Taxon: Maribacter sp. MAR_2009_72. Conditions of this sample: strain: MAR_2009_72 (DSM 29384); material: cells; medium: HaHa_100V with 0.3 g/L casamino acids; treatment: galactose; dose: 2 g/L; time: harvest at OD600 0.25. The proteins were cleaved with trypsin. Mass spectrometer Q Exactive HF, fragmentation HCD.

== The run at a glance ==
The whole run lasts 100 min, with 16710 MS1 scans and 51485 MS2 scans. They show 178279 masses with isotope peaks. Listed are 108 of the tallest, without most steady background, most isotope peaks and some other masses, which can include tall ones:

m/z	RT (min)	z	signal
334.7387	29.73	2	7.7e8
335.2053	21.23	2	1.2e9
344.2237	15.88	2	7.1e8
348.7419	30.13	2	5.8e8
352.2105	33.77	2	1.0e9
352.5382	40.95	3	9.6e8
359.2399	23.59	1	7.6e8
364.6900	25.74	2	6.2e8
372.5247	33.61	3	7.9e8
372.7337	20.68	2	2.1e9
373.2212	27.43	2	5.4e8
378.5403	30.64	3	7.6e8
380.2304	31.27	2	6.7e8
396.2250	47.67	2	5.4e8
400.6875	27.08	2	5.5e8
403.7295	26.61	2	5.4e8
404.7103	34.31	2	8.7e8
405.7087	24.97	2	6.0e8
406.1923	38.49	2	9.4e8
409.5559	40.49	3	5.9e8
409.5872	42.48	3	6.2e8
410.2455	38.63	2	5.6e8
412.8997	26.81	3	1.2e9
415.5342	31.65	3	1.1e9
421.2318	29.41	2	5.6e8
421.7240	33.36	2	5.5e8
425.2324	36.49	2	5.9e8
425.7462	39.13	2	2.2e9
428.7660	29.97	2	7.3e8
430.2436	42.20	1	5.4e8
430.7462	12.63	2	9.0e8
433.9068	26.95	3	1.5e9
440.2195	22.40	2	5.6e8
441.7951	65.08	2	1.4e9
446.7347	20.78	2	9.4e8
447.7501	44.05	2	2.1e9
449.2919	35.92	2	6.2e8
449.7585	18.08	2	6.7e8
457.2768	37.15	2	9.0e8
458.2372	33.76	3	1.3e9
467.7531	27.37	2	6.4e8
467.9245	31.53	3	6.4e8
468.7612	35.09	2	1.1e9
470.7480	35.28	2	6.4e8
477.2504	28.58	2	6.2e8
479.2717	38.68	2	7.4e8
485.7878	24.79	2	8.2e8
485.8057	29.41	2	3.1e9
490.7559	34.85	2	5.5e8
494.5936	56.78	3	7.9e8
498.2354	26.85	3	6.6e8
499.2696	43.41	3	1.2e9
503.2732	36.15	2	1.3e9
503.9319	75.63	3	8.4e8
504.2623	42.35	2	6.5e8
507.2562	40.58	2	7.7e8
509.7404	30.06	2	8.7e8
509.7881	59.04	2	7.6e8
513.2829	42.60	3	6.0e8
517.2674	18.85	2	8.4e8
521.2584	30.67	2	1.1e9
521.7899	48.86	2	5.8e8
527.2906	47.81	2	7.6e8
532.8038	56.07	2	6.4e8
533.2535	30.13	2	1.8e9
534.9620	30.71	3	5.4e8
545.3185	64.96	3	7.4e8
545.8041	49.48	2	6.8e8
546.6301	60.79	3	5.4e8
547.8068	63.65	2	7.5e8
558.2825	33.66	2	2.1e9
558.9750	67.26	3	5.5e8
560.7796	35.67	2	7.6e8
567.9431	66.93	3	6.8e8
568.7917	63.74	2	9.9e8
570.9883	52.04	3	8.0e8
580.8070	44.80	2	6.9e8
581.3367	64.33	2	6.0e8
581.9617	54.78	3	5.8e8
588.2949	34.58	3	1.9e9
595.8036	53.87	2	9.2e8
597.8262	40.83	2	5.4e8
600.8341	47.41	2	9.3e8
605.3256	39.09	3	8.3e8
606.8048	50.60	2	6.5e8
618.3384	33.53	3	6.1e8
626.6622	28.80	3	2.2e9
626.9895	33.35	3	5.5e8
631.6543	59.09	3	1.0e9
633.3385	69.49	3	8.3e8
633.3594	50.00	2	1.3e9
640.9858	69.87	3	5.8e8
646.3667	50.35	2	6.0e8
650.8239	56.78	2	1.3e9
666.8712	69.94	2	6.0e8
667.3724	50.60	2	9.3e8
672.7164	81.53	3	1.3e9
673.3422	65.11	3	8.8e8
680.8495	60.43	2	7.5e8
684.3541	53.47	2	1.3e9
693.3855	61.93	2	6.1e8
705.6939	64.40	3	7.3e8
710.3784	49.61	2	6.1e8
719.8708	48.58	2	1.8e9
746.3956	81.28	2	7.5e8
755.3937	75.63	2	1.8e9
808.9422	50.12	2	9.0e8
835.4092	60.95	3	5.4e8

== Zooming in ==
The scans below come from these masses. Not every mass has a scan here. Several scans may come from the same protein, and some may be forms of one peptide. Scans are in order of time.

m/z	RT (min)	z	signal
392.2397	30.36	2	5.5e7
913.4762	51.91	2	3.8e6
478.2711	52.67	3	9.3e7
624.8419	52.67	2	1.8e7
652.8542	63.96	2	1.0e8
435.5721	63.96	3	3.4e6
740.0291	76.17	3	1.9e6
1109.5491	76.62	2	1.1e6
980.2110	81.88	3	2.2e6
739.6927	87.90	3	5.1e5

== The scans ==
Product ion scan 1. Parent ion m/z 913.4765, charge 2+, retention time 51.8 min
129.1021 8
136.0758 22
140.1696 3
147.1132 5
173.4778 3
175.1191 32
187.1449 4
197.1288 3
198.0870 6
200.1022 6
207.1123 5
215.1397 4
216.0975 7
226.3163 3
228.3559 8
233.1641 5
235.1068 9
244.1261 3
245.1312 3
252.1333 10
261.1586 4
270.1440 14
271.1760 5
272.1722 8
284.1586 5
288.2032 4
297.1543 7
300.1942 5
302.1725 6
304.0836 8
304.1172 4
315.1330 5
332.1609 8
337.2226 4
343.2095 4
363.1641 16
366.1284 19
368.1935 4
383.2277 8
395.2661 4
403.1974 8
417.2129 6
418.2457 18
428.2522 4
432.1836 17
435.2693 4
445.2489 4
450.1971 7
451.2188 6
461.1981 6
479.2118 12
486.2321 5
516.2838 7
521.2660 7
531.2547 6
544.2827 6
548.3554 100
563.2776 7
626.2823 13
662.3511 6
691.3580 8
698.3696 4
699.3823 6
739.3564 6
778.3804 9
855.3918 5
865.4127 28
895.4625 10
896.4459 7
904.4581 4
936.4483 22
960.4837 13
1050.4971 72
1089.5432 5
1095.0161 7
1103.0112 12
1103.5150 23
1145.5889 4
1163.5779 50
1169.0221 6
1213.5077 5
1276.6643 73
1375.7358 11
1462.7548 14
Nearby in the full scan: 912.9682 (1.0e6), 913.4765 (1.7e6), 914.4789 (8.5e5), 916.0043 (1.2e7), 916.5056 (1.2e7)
Matched peaks: {"y(1) +R": 175.1191, "y(2) +P": 272.1722, "y(3) +A": 343.2095, "y(6) +GGS": 544.2827, "y(7) +F": 691.3580, "y(8) +S": 778.3804, "y(9) +S": 865.4127, "y(10) +A": 936.4483, "y(11) +N": 1050.4971, "y(12) +I": 1163.5779, "y(13) +L": 1276.6643, "y(14) +V": 1375.7358, "y(15) +S": 1462.7548, "b(2) +YA": 235.1068, "b(3) +Q": 363.1641, "b(4) +S": 450.1971, "b(6) +VL": 662.3511, "b(4)-H2O": 432.1836, "b(5)-H2O": 531.2547, "a(2)": 207.1123, "p-NH3^2+": 904.4581, "int(QS-H2O)": 198.0870, "int(AQ)": 200.1022, "int(QS)": 216.0975, "int(QSVL)": 428.2522, "imm. Y": 136.0758}
Likeliest peptide: YAQSVLINASSFGGSAPR picked at isotope +1 (prob. 0.90)

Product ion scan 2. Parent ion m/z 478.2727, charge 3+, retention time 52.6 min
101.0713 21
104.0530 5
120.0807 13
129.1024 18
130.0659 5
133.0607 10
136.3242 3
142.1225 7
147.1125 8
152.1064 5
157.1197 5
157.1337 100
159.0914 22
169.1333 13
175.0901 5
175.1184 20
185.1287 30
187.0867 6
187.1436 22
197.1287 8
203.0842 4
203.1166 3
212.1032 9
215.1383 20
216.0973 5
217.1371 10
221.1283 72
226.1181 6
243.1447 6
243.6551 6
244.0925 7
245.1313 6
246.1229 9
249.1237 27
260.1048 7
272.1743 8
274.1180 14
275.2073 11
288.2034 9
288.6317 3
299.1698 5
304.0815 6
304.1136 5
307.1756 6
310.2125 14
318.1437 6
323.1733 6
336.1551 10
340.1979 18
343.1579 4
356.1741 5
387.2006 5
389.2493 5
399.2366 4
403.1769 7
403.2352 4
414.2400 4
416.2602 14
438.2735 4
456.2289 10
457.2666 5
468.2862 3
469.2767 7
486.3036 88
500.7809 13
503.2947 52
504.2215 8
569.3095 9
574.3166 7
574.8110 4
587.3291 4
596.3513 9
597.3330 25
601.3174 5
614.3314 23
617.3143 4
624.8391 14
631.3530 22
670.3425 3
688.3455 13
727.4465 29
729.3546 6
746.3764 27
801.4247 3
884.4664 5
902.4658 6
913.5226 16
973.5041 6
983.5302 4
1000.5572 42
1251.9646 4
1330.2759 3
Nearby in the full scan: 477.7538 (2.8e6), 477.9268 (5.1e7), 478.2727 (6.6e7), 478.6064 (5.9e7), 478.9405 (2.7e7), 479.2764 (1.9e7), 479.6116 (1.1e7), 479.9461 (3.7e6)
Matched peaks: {"y(1) +K": 147.1125, "y(2) +K": 275.2073, "y(3) +N": 389.2493, "y(4) +P": 486.3036, "y(4)^2+": 243.6551, "y(6) +LQ": 727.4465, "y(7) +W": 913.5226, "y(7)^2+": 457.2666, "y(8) +S": 1000.5572, "y(8)^2+": 500.7809, "y(9)^2+ +F": 574.3166, "y(10)^2+ +T": 624.8391, "b(2) +AL": 185.1287, "y(1)-H2O": 129.1024, "y(4)-NH3": 469.2767, "y(5)-NH3": 597.3330, "y(5)-NH3^2+": 299.1698, "y(8)-NH3": 983.5302, "b(6)-H2O": 688.3455, "b(7)-H2O": 801.4247, "a(2)": 157.1337, "int(TFS-H2O)": 318.1437, "int(TFS)": 336.1551, "int(PNK)": 340.1979, "int(SWL)": 387.2006, "imm. Q": 101.0713, "imm. F": 120.0807, "imm. W": 159.0914}
Likeliest peptide: ALTFSWLQPNKK (prob. 0.90)
Protein: Na(+)-translocating NADH-quinone reductase subunit A (nqrA, A0A223V7S8, Maribacter cobaltidurans)
Further peaks fit a co-eluting peptide: LTLMAGVDQSQLR [z=3] - y(1) 175.1184, b(2) 215.1383, y(2) 288.2034, y(3) 416.2602, y(4) 503.2947, y(5) 631.3530, y(6) 746.3764, y(8) 902.4658, y(9) 973.5041

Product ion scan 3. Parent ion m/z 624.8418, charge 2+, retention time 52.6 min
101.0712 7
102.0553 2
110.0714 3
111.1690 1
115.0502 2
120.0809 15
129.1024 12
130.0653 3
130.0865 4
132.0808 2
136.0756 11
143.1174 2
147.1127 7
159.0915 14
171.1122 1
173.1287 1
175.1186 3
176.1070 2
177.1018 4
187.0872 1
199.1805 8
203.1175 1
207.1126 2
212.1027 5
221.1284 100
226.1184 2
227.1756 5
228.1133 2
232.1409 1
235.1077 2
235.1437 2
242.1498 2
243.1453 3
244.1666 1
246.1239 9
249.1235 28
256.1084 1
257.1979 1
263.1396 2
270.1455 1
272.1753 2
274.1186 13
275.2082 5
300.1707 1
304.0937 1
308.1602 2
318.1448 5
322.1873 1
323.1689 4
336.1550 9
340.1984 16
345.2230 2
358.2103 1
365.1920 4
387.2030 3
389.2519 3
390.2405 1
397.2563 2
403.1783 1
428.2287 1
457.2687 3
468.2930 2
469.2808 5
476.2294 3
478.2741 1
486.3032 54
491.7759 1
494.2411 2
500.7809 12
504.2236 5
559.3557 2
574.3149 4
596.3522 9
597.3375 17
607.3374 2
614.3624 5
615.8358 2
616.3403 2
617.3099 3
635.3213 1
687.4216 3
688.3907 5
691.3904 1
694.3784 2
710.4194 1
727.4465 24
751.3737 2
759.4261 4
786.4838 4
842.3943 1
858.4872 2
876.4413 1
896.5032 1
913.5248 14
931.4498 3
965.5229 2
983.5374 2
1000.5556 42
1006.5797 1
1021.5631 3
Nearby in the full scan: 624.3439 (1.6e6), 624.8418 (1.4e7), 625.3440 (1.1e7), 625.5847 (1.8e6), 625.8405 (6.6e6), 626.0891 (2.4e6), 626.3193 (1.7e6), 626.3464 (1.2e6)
Relative to scan 2, the neutral mass is about 184.13 Da lighter. The two peak together, so the shorter may have broken off the longer in the ion source. Recurring here: that scan's y(3), y(4), y(6), y(7), y(7)^2+, y(8), y(8)^2+ and y(9)^2+.
Matched peaks: {"y(1) +K": 147.1127, "y(2) +K": 275.2082, "y(3) +N": 389.2519, "y(4) +P": 486.3032, "y(5) +Q": 614.3624, "y(6) +L": 727.4465, "y(7) +W": 913.5248, "y(7)^2+": 457.2687, "y(8) +S": 1000.5556, "y(8)^2+": 500.7809, "y(9)^2+ +F": 574.3149, "b(2) +TF": 249.1235, "b(3) +S": 336.1550, "b(5) +WL": 635.3213, "y(1)-H2O": 129.1024, "y(1)-NH3": 130.0865, "y(2)-H2O": 257.1979, "y(4)-H2O": 468.2930, "y(4)-NH3": 469.2808, "y(5)-NH3": 597.3375, "y(6)-NH3": 710.4194, "y(7)-NH3": 896.5032, "y(8)-NH3": 983.5374, "y(8)-H2O^2+": 491.7759, "b(3)-H2O": 318.1448, "b(4)-H2O": 504.2236, "b(5)-H2O": 617.3099, "a(2)": 221.1284, "a(3)": 308.1602, "p-H2O^2+": 615.8358, "int(FS-CO)": 207.1126, "int(PN)": 212.1027, "int(QP)": 226.1184, "int(FS)": 235.1077, "int(LQ)": 242.1498, "int(NK)": 243.1453, "int(SW-CO)": 246.1239, "int(SW-H2O)": 256.1084, "int(WL-CO)": 272.1753, "int(SW)": 274.1186, "int(WL)": 300.1707, "int(PNK)": 340.1984, "int(SWL)": 387.2030, "int(WLQ)": 428.2287, "imm. Q": 101.0712, "imm. F": 120.0809, "imm. W": 159.0915, "p-H2O^2+ isotope": 616.3403}
Likeliest peptide: TFSWLQPNKK (prob. 0.99)
Protein: Na(+)-translocating NADH-quinone reductase subunit A (nqrA, A0A223V7S8, Maribacter cobaltidurans)

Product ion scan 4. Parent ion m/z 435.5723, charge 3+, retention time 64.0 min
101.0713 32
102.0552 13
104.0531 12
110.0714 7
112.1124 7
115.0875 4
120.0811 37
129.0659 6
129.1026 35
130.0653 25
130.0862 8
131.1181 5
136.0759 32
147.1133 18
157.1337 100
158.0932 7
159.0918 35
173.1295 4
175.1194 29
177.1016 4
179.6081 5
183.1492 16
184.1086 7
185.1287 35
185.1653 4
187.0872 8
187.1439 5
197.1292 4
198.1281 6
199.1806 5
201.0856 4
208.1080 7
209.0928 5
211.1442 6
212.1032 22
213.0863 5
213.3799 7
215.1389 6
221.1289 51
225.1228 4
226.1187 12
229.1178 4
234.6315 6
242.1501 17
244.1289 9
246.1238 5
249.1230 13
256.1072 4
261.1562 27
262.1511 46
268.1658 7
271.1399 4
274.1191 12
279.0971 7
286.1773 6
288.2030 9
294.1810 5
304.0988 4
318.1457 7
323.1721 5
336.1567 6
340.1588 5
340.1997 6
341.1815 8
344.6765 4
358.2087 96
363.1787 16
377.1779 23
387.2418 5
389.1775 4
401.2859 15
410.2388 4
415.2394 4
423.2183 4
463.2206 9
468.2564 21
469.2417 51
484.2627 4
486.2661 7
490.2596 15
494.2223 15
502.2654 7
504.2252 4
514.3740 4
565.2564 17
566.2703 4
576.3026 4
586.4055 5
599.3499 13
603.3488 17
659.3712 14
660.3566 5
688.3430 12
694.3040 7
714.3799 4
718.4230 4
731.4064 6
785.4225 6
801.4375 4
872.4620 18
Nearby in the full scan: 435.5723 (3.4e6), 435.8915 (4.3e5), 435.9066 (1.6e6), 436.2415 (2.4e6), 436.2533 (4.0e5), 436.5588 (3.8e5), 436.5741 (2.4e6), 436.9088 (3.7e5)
Relative to scan 2, this peptide measures about 128.10 Da lighter. The peaks in common include that scan's b(2) and y(1). Moved by the same mass, divided by the ion's charge: that scan's y(3) to 261.1562 (y(2) here), y(4) to 358.2087 (y(3) here), y(4)^2+ to 179.6081 (y(3)^2+ here), y(6) to 599.3499 (y(5) here), y(7) to 785.4225 (y(6) here).
Matched peaks: {"y(1) +K": 147.1133, "y(2) +N": 261.1562, "y(3) +P": 358.2087, "y(3)^2+": 179.6081, "y(4) +Q": 486.2661, "y(5) +L": 599.3499, "y(6) +W": 785.4225, "y(7) +S": 872.4620, "b(2) +AL": 185.1287, "b(3) +T": 286.1773, "y(1)-H2O": 129.1026, "y(1)-NH3": 130.0862, "y(2)-NH3": 244.1289, "y(3)-H2O": 340.1997, "y(3)-NH3": 341.1815, "y(4)-H2O": 468.2564, "y(4)-NH3": 469.2417, "b(3)-H2O": 268.1658, "b(4)-H2O": 415.2394, "b(5)-H2O": 502.2654, "b(6)-H2O": 688.3430, "b(7)-H2O": 801.4375, "a(2)": 157.1337, "int(TFS-H2O)": 318.1457, "int(TFS)": 336.1567, "int(QPN)": 340.1588, "imm. Q": 101.0713, "imm. F": 120.0811, "imm. W": 159.0918}
Likeliest peptide: ALTFSWLQPNK (prob. 0.99)
Protein: Na(+)-translocating NADH-quinone reductase subunit A (nqrA, A0A223V7S8, Maribacter cobaltidurans)
Further peaks fit a co-eluting peptide: ALYDLQLIDSR [z=3] - y(1) 175.1194, y(2) 262.1511, y(3) 377.1779, b(4) 463.2206, y(4) 490.2596, b(5) 576.3026, y(5) 603.3488, y(6) 731.4064

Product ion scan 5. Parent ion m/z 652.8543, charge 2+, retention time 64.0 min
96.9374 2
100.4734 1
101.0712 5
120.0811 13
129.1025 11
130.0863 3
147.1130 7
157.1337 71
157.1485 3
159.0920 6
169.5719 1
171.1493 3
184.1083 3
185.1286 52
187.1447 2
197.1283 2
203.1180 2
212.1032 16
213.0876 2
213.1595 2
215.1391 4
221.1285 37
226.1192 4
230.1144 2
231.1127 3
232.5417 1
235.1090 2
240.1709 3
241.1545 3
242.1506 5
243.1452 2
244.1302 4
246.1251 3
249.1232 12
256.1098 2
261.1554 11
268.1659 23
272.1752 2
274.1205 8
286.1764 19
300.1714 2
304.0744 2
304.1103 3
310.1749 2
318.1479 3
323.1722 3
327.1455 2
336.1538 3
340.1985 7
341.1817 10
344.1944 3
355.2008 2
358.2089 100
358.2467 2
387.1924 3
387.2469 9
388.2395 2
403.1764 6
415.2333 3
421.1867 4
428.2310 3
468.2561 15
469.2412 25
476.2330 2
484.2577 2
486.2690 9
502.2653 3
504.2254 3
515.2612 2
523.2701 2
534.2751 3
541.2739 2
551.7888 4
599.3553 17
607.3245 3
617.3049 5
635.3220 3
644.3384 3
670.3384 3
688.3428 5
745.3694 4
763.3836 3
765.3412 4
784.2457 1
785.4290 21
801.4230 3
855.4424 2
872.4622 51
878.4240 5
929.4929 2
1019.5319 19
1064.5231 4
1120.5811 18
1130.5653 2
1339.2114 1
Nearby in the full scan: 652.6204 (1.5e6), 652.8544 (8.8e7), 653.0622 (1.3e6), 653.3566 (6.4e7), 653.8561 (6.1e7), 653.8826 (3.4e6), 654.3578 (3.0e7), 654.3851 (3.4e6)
Same neutral mass as scan 4, in a different charge state and at about the same time. Recurring here: scan 4's b(3), y(1), y(2), y(3), y(4), y(5), y(6) and y(7).
Matched peaks: {"y(1) +K": 147.1130, "y(2) +N": 261.1554, "y(3) +P": 358.2089, "y(4) +Q": 486.2690, "y(5) +L": 599.3553, "y(6) +W": 785.4290, "y(7) +S": 872.4622, "y(8) +F": 1019.5319, "y(9) +T": 1120.5811, "b(2) +AL": 185.1286, "b(3) +T": 286.1764, "y(1)-H2O": 129.1025, "y(1)-NH3": 130.0863, "y(2)-H2O": 243.1452, "y(2)-NH3": 244.1302, "y(3)-H2O": 340.1985, "y(3)-NH3": 341.1817, "y(4)-H2O": 468.2561, "y(4)-NH3": 469.2412, "y(7)-NH3": 855.4424, "y(9)-H2O^2+": 551.7888, "b(3)-H2O": 268.1659, "b(4)-H2O": 415.2333, "b(5)-H2O": 502.2653, "b(6)-H2O": 688.3428, "b(7)-H2O": 801.4230, "b(8)-H2O": 929.4929, "a(2)": 157.1337, "p-NH3^2+": 644.3384, "int(PN-CO)": 184.1083, "int(LT-CO)": 187.1447, "int(LT-H2O)": 197.1283, "int(PN)": 212.1032, "int(LT)": 215.1391, "int(TF-CO)": 221.1285, "int(QP)": 226.1192, "int(TF-H2O)": 231.1127, "int(FS)": 235.1090, "int(LQ)": 242.1506, "int(SW-CO)": 246.1251, "int(TF)": 249.1232, "int(SW-H2O)": 256.1098, "int(WL-CO)": 272.1752, "int(SW)": 274.1205, "int(WL)": 300.1714, "int(TFS-H2O)": 318.1479, "int(TFS)": 336.1538, "int(FSW-H2O)": 403.1764, "int(FSW)": 421.1867, "int(WLQ)": 428.2310, "int(SWLQ)": 515.2612, "int(FSWL)": 534.2751, "imm. Q": 101.0712, "imm. F": 120.0811, "imm. W": 159.0920}
Likeliest peptide: ALTFSWLQPNK (prob. 0.99)
Protein: Na(+)-translocating NADH-quinone reductase subunit A (nqrA, A0A223V7S8, Maribacter cobaltidurans)

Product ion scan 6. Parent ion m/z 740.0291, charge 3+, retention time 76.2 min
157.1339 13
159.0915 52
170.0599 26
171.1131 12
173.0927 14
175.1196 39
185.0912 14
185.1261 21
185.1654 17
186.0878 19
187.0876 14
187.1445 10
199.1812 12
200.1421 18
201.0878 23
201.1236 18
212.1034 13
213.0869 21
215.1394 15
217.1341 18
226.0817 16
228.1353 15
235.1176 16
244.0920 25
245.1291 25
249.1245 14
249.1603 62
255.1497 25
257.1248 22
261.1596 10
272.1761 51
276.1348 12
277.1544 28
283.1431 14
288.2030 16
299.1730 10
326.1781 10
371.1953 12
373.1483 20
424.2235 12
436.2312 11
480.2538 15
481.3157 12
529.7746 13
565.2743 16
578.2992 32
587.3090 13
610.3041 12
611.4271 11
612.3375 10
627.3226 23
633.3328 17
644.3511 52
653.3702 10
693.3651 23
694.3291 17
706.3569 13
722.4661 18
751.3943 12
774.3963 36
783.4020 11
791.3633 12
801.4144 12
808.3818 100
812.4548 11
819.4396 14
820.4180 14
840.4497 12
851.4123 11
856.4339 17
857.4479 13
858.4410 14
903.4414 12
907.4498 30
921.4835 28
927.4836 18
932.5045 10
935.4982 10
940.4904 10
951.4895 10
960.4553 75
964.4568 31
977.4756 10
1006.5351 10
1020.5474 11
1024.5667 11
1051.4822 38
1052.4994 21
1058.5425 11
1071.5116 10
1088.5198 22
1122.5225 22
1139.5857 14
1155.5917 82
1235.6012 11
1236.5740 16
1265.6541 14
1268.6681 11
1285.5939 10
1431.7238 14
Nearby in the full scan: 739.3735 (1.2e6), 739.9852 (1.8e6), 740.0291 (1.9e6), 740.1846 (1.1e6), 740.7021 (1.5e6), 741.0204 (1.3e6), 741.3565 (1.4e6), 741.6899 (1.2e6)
Matched peaks: {"y(1) +R": 175.1196, "y(3) +NF": 436.2312, "y(4) +E": 565.2743, "y(4)^2+": 283.1431, "y(5) +E": 694.3291, "y(8) +GVN": 964.4568, "y(9) +S": 1051.4822, "y(10) +A": 1122.5225, "y(11) +Y": 1285.5939, "y(19)^2+": 1052.4994, "b(2) +IG": 171.1131, "b(4) +AE": 371.1953, "b(8)": 819.4396, "b(9) +L": 932.5045, "b(8)-H2O": 801.4144}
Likeliest peptide: IGAEISTFLYASGVNEENFR picked at isotope +1 (prob. 0.90)
Protein: Na(+)-translocating NADH-quinone reductase subunit A (nqrA, A0A223V7S8, Maribacter cobaltidurans)

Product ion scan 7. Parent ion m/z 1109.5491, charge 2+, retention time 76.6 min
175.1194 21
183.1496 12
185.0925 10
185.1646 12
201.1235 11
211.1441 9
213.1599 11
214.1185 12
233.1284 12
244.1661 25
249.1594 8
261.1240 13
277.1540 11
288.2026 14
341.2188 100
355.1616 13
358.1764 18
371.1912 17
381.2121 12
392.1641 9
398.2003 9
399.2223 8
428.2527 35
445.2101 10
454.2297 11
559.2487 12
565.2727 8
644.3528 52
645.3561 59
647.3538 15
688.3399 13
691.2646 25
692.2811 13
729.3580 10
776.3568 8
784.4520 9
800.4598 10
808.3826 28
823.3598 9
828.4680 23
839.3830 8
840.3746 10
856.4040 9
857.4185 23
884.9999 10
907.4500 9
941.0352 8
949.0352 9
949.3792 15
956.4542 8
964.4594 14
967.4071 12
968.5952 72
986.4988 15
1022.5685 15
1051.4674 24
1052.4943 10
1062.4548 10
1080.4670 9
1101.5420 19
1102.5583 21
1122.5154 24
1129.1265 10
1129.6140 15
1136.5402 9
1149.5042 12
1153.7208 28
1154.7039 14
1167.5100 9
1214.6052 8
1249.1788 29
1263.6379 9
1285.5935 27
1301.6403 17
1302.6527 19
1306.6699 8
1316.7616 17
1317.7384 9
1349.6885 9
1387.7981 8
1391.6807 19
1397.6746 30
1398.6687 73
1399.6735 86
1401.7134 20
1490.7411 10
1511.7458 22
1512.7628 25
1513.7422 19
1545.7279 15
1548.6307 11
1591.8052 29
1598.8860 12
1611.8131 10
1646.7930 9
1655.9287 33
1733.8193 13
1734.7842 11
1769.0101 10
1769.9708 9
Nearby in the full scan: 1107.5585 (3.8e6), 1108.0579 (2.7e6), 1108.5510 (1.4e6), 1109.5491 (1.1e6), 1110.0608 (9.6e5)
Matched peaks: {"y(1) +R": 175.1194, "y(4) +ENF": 565.2727, "y(8)": 964.4594, "y(9) +S": 1051.4674, "y(10) +A": 1122.5154, "y(11) +Y": 1285.5935, "y(12) +L": 1398.6687, "y(13) +F": 1545.7279, "y(14) +T": 1646.7930, "y(15) +S": 1733.8193, "y(19)^2+": 1052.4943, "b(4)": 371.1912, "y(12) isotope": 1399.6735}
Likeliest peptide: IGAEISTFLYASGVNEENFR picked at isotope +1 (prob. 0.90)
Protein: Na(+)-translocating NADH-quinone reductase subunit A (nqrA, A0A223V7S8, Maribacter cobaltidurans)

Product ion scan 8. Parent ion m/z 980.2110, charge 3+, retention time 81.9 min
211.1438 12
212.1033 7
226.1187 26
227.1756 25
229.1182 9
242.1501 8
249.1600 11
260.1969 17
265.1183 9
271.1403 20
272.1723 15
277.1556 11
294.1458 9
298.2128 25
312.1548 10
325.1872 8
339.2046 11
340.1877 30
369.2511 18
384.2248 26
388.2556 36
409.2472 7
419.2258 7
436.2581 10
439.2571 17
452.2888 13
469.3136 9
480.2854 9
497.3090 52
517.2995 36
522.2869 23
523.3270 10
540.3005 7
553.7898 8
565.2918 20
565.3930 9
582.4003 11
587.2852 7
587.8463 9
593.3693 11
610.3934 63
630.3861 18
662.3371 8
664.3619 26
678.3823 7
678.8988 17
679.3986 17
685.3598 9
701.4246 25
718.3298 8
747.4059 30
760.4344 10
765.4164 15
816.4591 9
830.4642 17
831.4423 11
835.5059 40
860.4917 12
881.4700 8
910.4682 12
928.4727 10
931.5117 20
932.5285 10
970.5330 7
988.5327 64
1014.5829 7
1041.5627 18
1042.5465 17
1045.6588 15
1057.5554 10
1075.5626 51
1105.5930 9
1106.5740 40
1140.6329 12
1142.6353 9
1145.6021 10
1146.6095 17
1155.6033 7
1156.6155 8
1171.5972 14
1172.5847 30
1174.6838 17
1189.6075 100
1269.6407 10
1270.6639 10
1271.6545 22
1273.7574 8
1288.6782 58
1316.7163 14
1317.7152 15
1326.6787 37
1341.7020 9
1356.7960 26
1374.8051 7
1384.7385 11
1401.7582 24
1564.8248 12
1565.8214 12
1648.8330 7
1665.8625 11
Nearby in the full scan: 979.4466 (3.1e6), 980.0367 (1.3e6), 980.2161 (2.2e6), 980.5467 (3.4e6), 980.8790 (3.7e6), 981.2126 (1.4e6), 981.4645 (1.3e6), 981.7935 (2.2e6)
Matched peaks: {"y(2) +LK": 260.1969, "y(4) +GA": 388.2556, "y(5) +E": 517.2995, "y(6) +I": 630.3861, "y(7) +A": 701.4246, "y(8) +E": 830.4642, "y(9) +T": 931.5117, "y(10) +G": 988.5327, "y(11) +S": 1075.5626, "y(12) +N": 1189.6075, "y(13) +V": 1288.6782, "y(14) +L": 1401.7582, "y(15) +Y": 1564.8248, "y(16) +T": 1665.8625, "b(2) +LL": 227.1756, "b(3) +A": 298.2128, "b(4) +A": 369.2511, "b(5) +Q": 497.3090, "b(6) +L": 610.3934, "b(8) +PQ": 835.5059, "b(11) +PLE": 1174.6838, "b(12) +V": 1273.7574, "b(13) +T": 1374.8051, "y(11)-H2O": 1057.5554, "y(12)-H2O": 1171.5972, "y(12)-NH3": 1172.5847, "y(13)-H2O": 1270.6639, "y(13)-NH3": 1271.6545, "y(14)-NH3": 1384.7385, "y(16)-NH3": 1648.8330, "y(22)-NH3^2+": 1156.6155, "b(5)-NH3": 480.2854, "b(6)-NH3": 593.3693, "b(13)-H2O": 1356.7960, "a(5)": 469.3136, "a(6)": 582.4003, "int(LP)": 211.1438, "int(PQ)": 226.1187, "int(EV)": 229.1182, "int(QL)": 242.1501, "int(YL-CO)": 249.1600, "int(TY)": 265.1183, "int(AAQ)": 271.1403, "int(YL)": 277.1556, "int(QLP)": 339.2046, "int(PLE)": 340.1877, "int(LAAQ)": 384.2248, "int(LPQP)": 436.2581, "int(PLEV)": 439.2571, "int(PLEVT)": 540.3005, "y(15) isotope": 1565.8214}
Likeliest peptide: LLAAQLPQPLEVTYLVNSGTEAIEGALK (prob. 0.99)

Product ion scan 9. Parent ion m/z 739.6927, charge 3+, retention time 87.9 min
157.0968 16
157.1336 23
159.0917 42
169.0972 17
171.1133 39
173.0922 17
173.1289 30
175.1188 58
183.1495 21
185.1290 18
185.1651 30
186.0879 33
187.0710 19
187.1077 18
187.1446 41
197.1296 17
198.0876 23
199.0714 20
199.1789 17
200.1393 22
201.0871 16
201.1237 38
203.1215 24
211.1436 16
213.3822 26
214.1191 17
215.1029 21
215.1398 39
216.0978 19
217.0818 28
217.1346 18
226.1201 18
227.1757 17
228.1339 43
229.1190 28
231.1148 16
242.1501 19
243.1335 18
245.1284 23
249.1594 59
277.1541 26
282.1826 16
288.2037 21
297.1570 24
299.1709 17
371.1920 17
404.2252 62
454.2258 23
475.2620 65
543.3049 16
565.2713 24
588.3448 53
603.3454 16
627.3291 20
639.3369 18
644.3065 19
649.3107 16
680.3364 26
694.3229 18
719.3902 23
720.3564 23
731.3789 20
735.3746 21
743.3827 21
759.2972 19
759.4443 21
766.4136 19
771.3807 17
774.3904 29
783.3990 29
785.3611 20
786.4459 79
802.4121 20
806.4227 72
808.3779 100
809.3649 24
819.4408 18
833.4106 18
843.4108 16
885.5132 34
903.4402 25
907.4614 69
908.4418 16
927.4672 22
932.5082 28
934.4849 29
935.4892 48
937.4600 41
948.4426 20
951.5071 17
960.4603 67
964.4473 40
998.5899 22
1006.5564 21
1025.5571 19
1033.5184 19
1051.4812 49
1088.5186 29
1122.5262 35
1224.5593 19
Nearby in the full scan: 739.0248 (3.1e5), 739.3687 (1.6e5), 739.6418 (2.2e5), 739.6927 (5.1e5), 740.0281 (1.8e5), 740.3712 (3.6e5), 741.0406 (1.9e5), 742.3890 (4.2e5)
Matched peaks: {"y(1) +R": 175.1188, "y(4) +ENF": 565.2713, "y(5) +E": 694.3229, "y(8) +GVN": 964.4473, "y(9) +S": 1051.4812, "y(10) +A": 1122.5262, "b(2) +IG": 171.1133, "b(3) +A": 242.1501, "b(4) +E": 371.1920, "b(9)": 932.5082}
Likeliest peptide: IGAEISTFLYASGVNEENFR (prob. 0.90)
Protein: Na(+)-translocating NADH-quinone reductase subunit A (nqrA, A0A223V7S8, Maribacter cobaltidurans)

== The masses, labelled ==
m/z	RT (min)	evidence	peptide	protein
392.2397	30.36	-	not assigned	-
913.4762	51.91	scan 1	YAQSVLINASSFGGSAPR picked at isotope +1	-
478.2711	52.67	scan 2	ALTFSWLQPNKK	nqrA
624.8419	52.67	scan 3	TFSWLQPNKK	nqrA
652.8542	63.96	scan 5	ALTFSWLQPNK	nqrA
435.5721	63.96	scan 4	ALTFSWLQPNK	nqrA
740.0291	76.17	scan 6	IGAEISTFLYASGVNEENFR picked at isotope +1	nqrA
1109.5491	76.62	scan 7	IGAEISTFLYASGVNEENFR picked at isotope +1	nqrA
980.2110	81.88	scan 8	LLAAQLPQPLEVTYLVNSGTEAIEGALK	-
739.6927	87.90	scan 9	IGAEISTFLYASGVNEENFR	nqrA

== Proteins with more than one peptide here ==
- Scans 2, 3, 4, 5, 6, 7 and 9: 4 peptides of Na(+)-translocating NADH-quinone reductase subunit A (nqrA, A0A223V7S8, Maribacter cobaltidurans). These scans cover residues 281-300 and 352-363 of its 450 residues.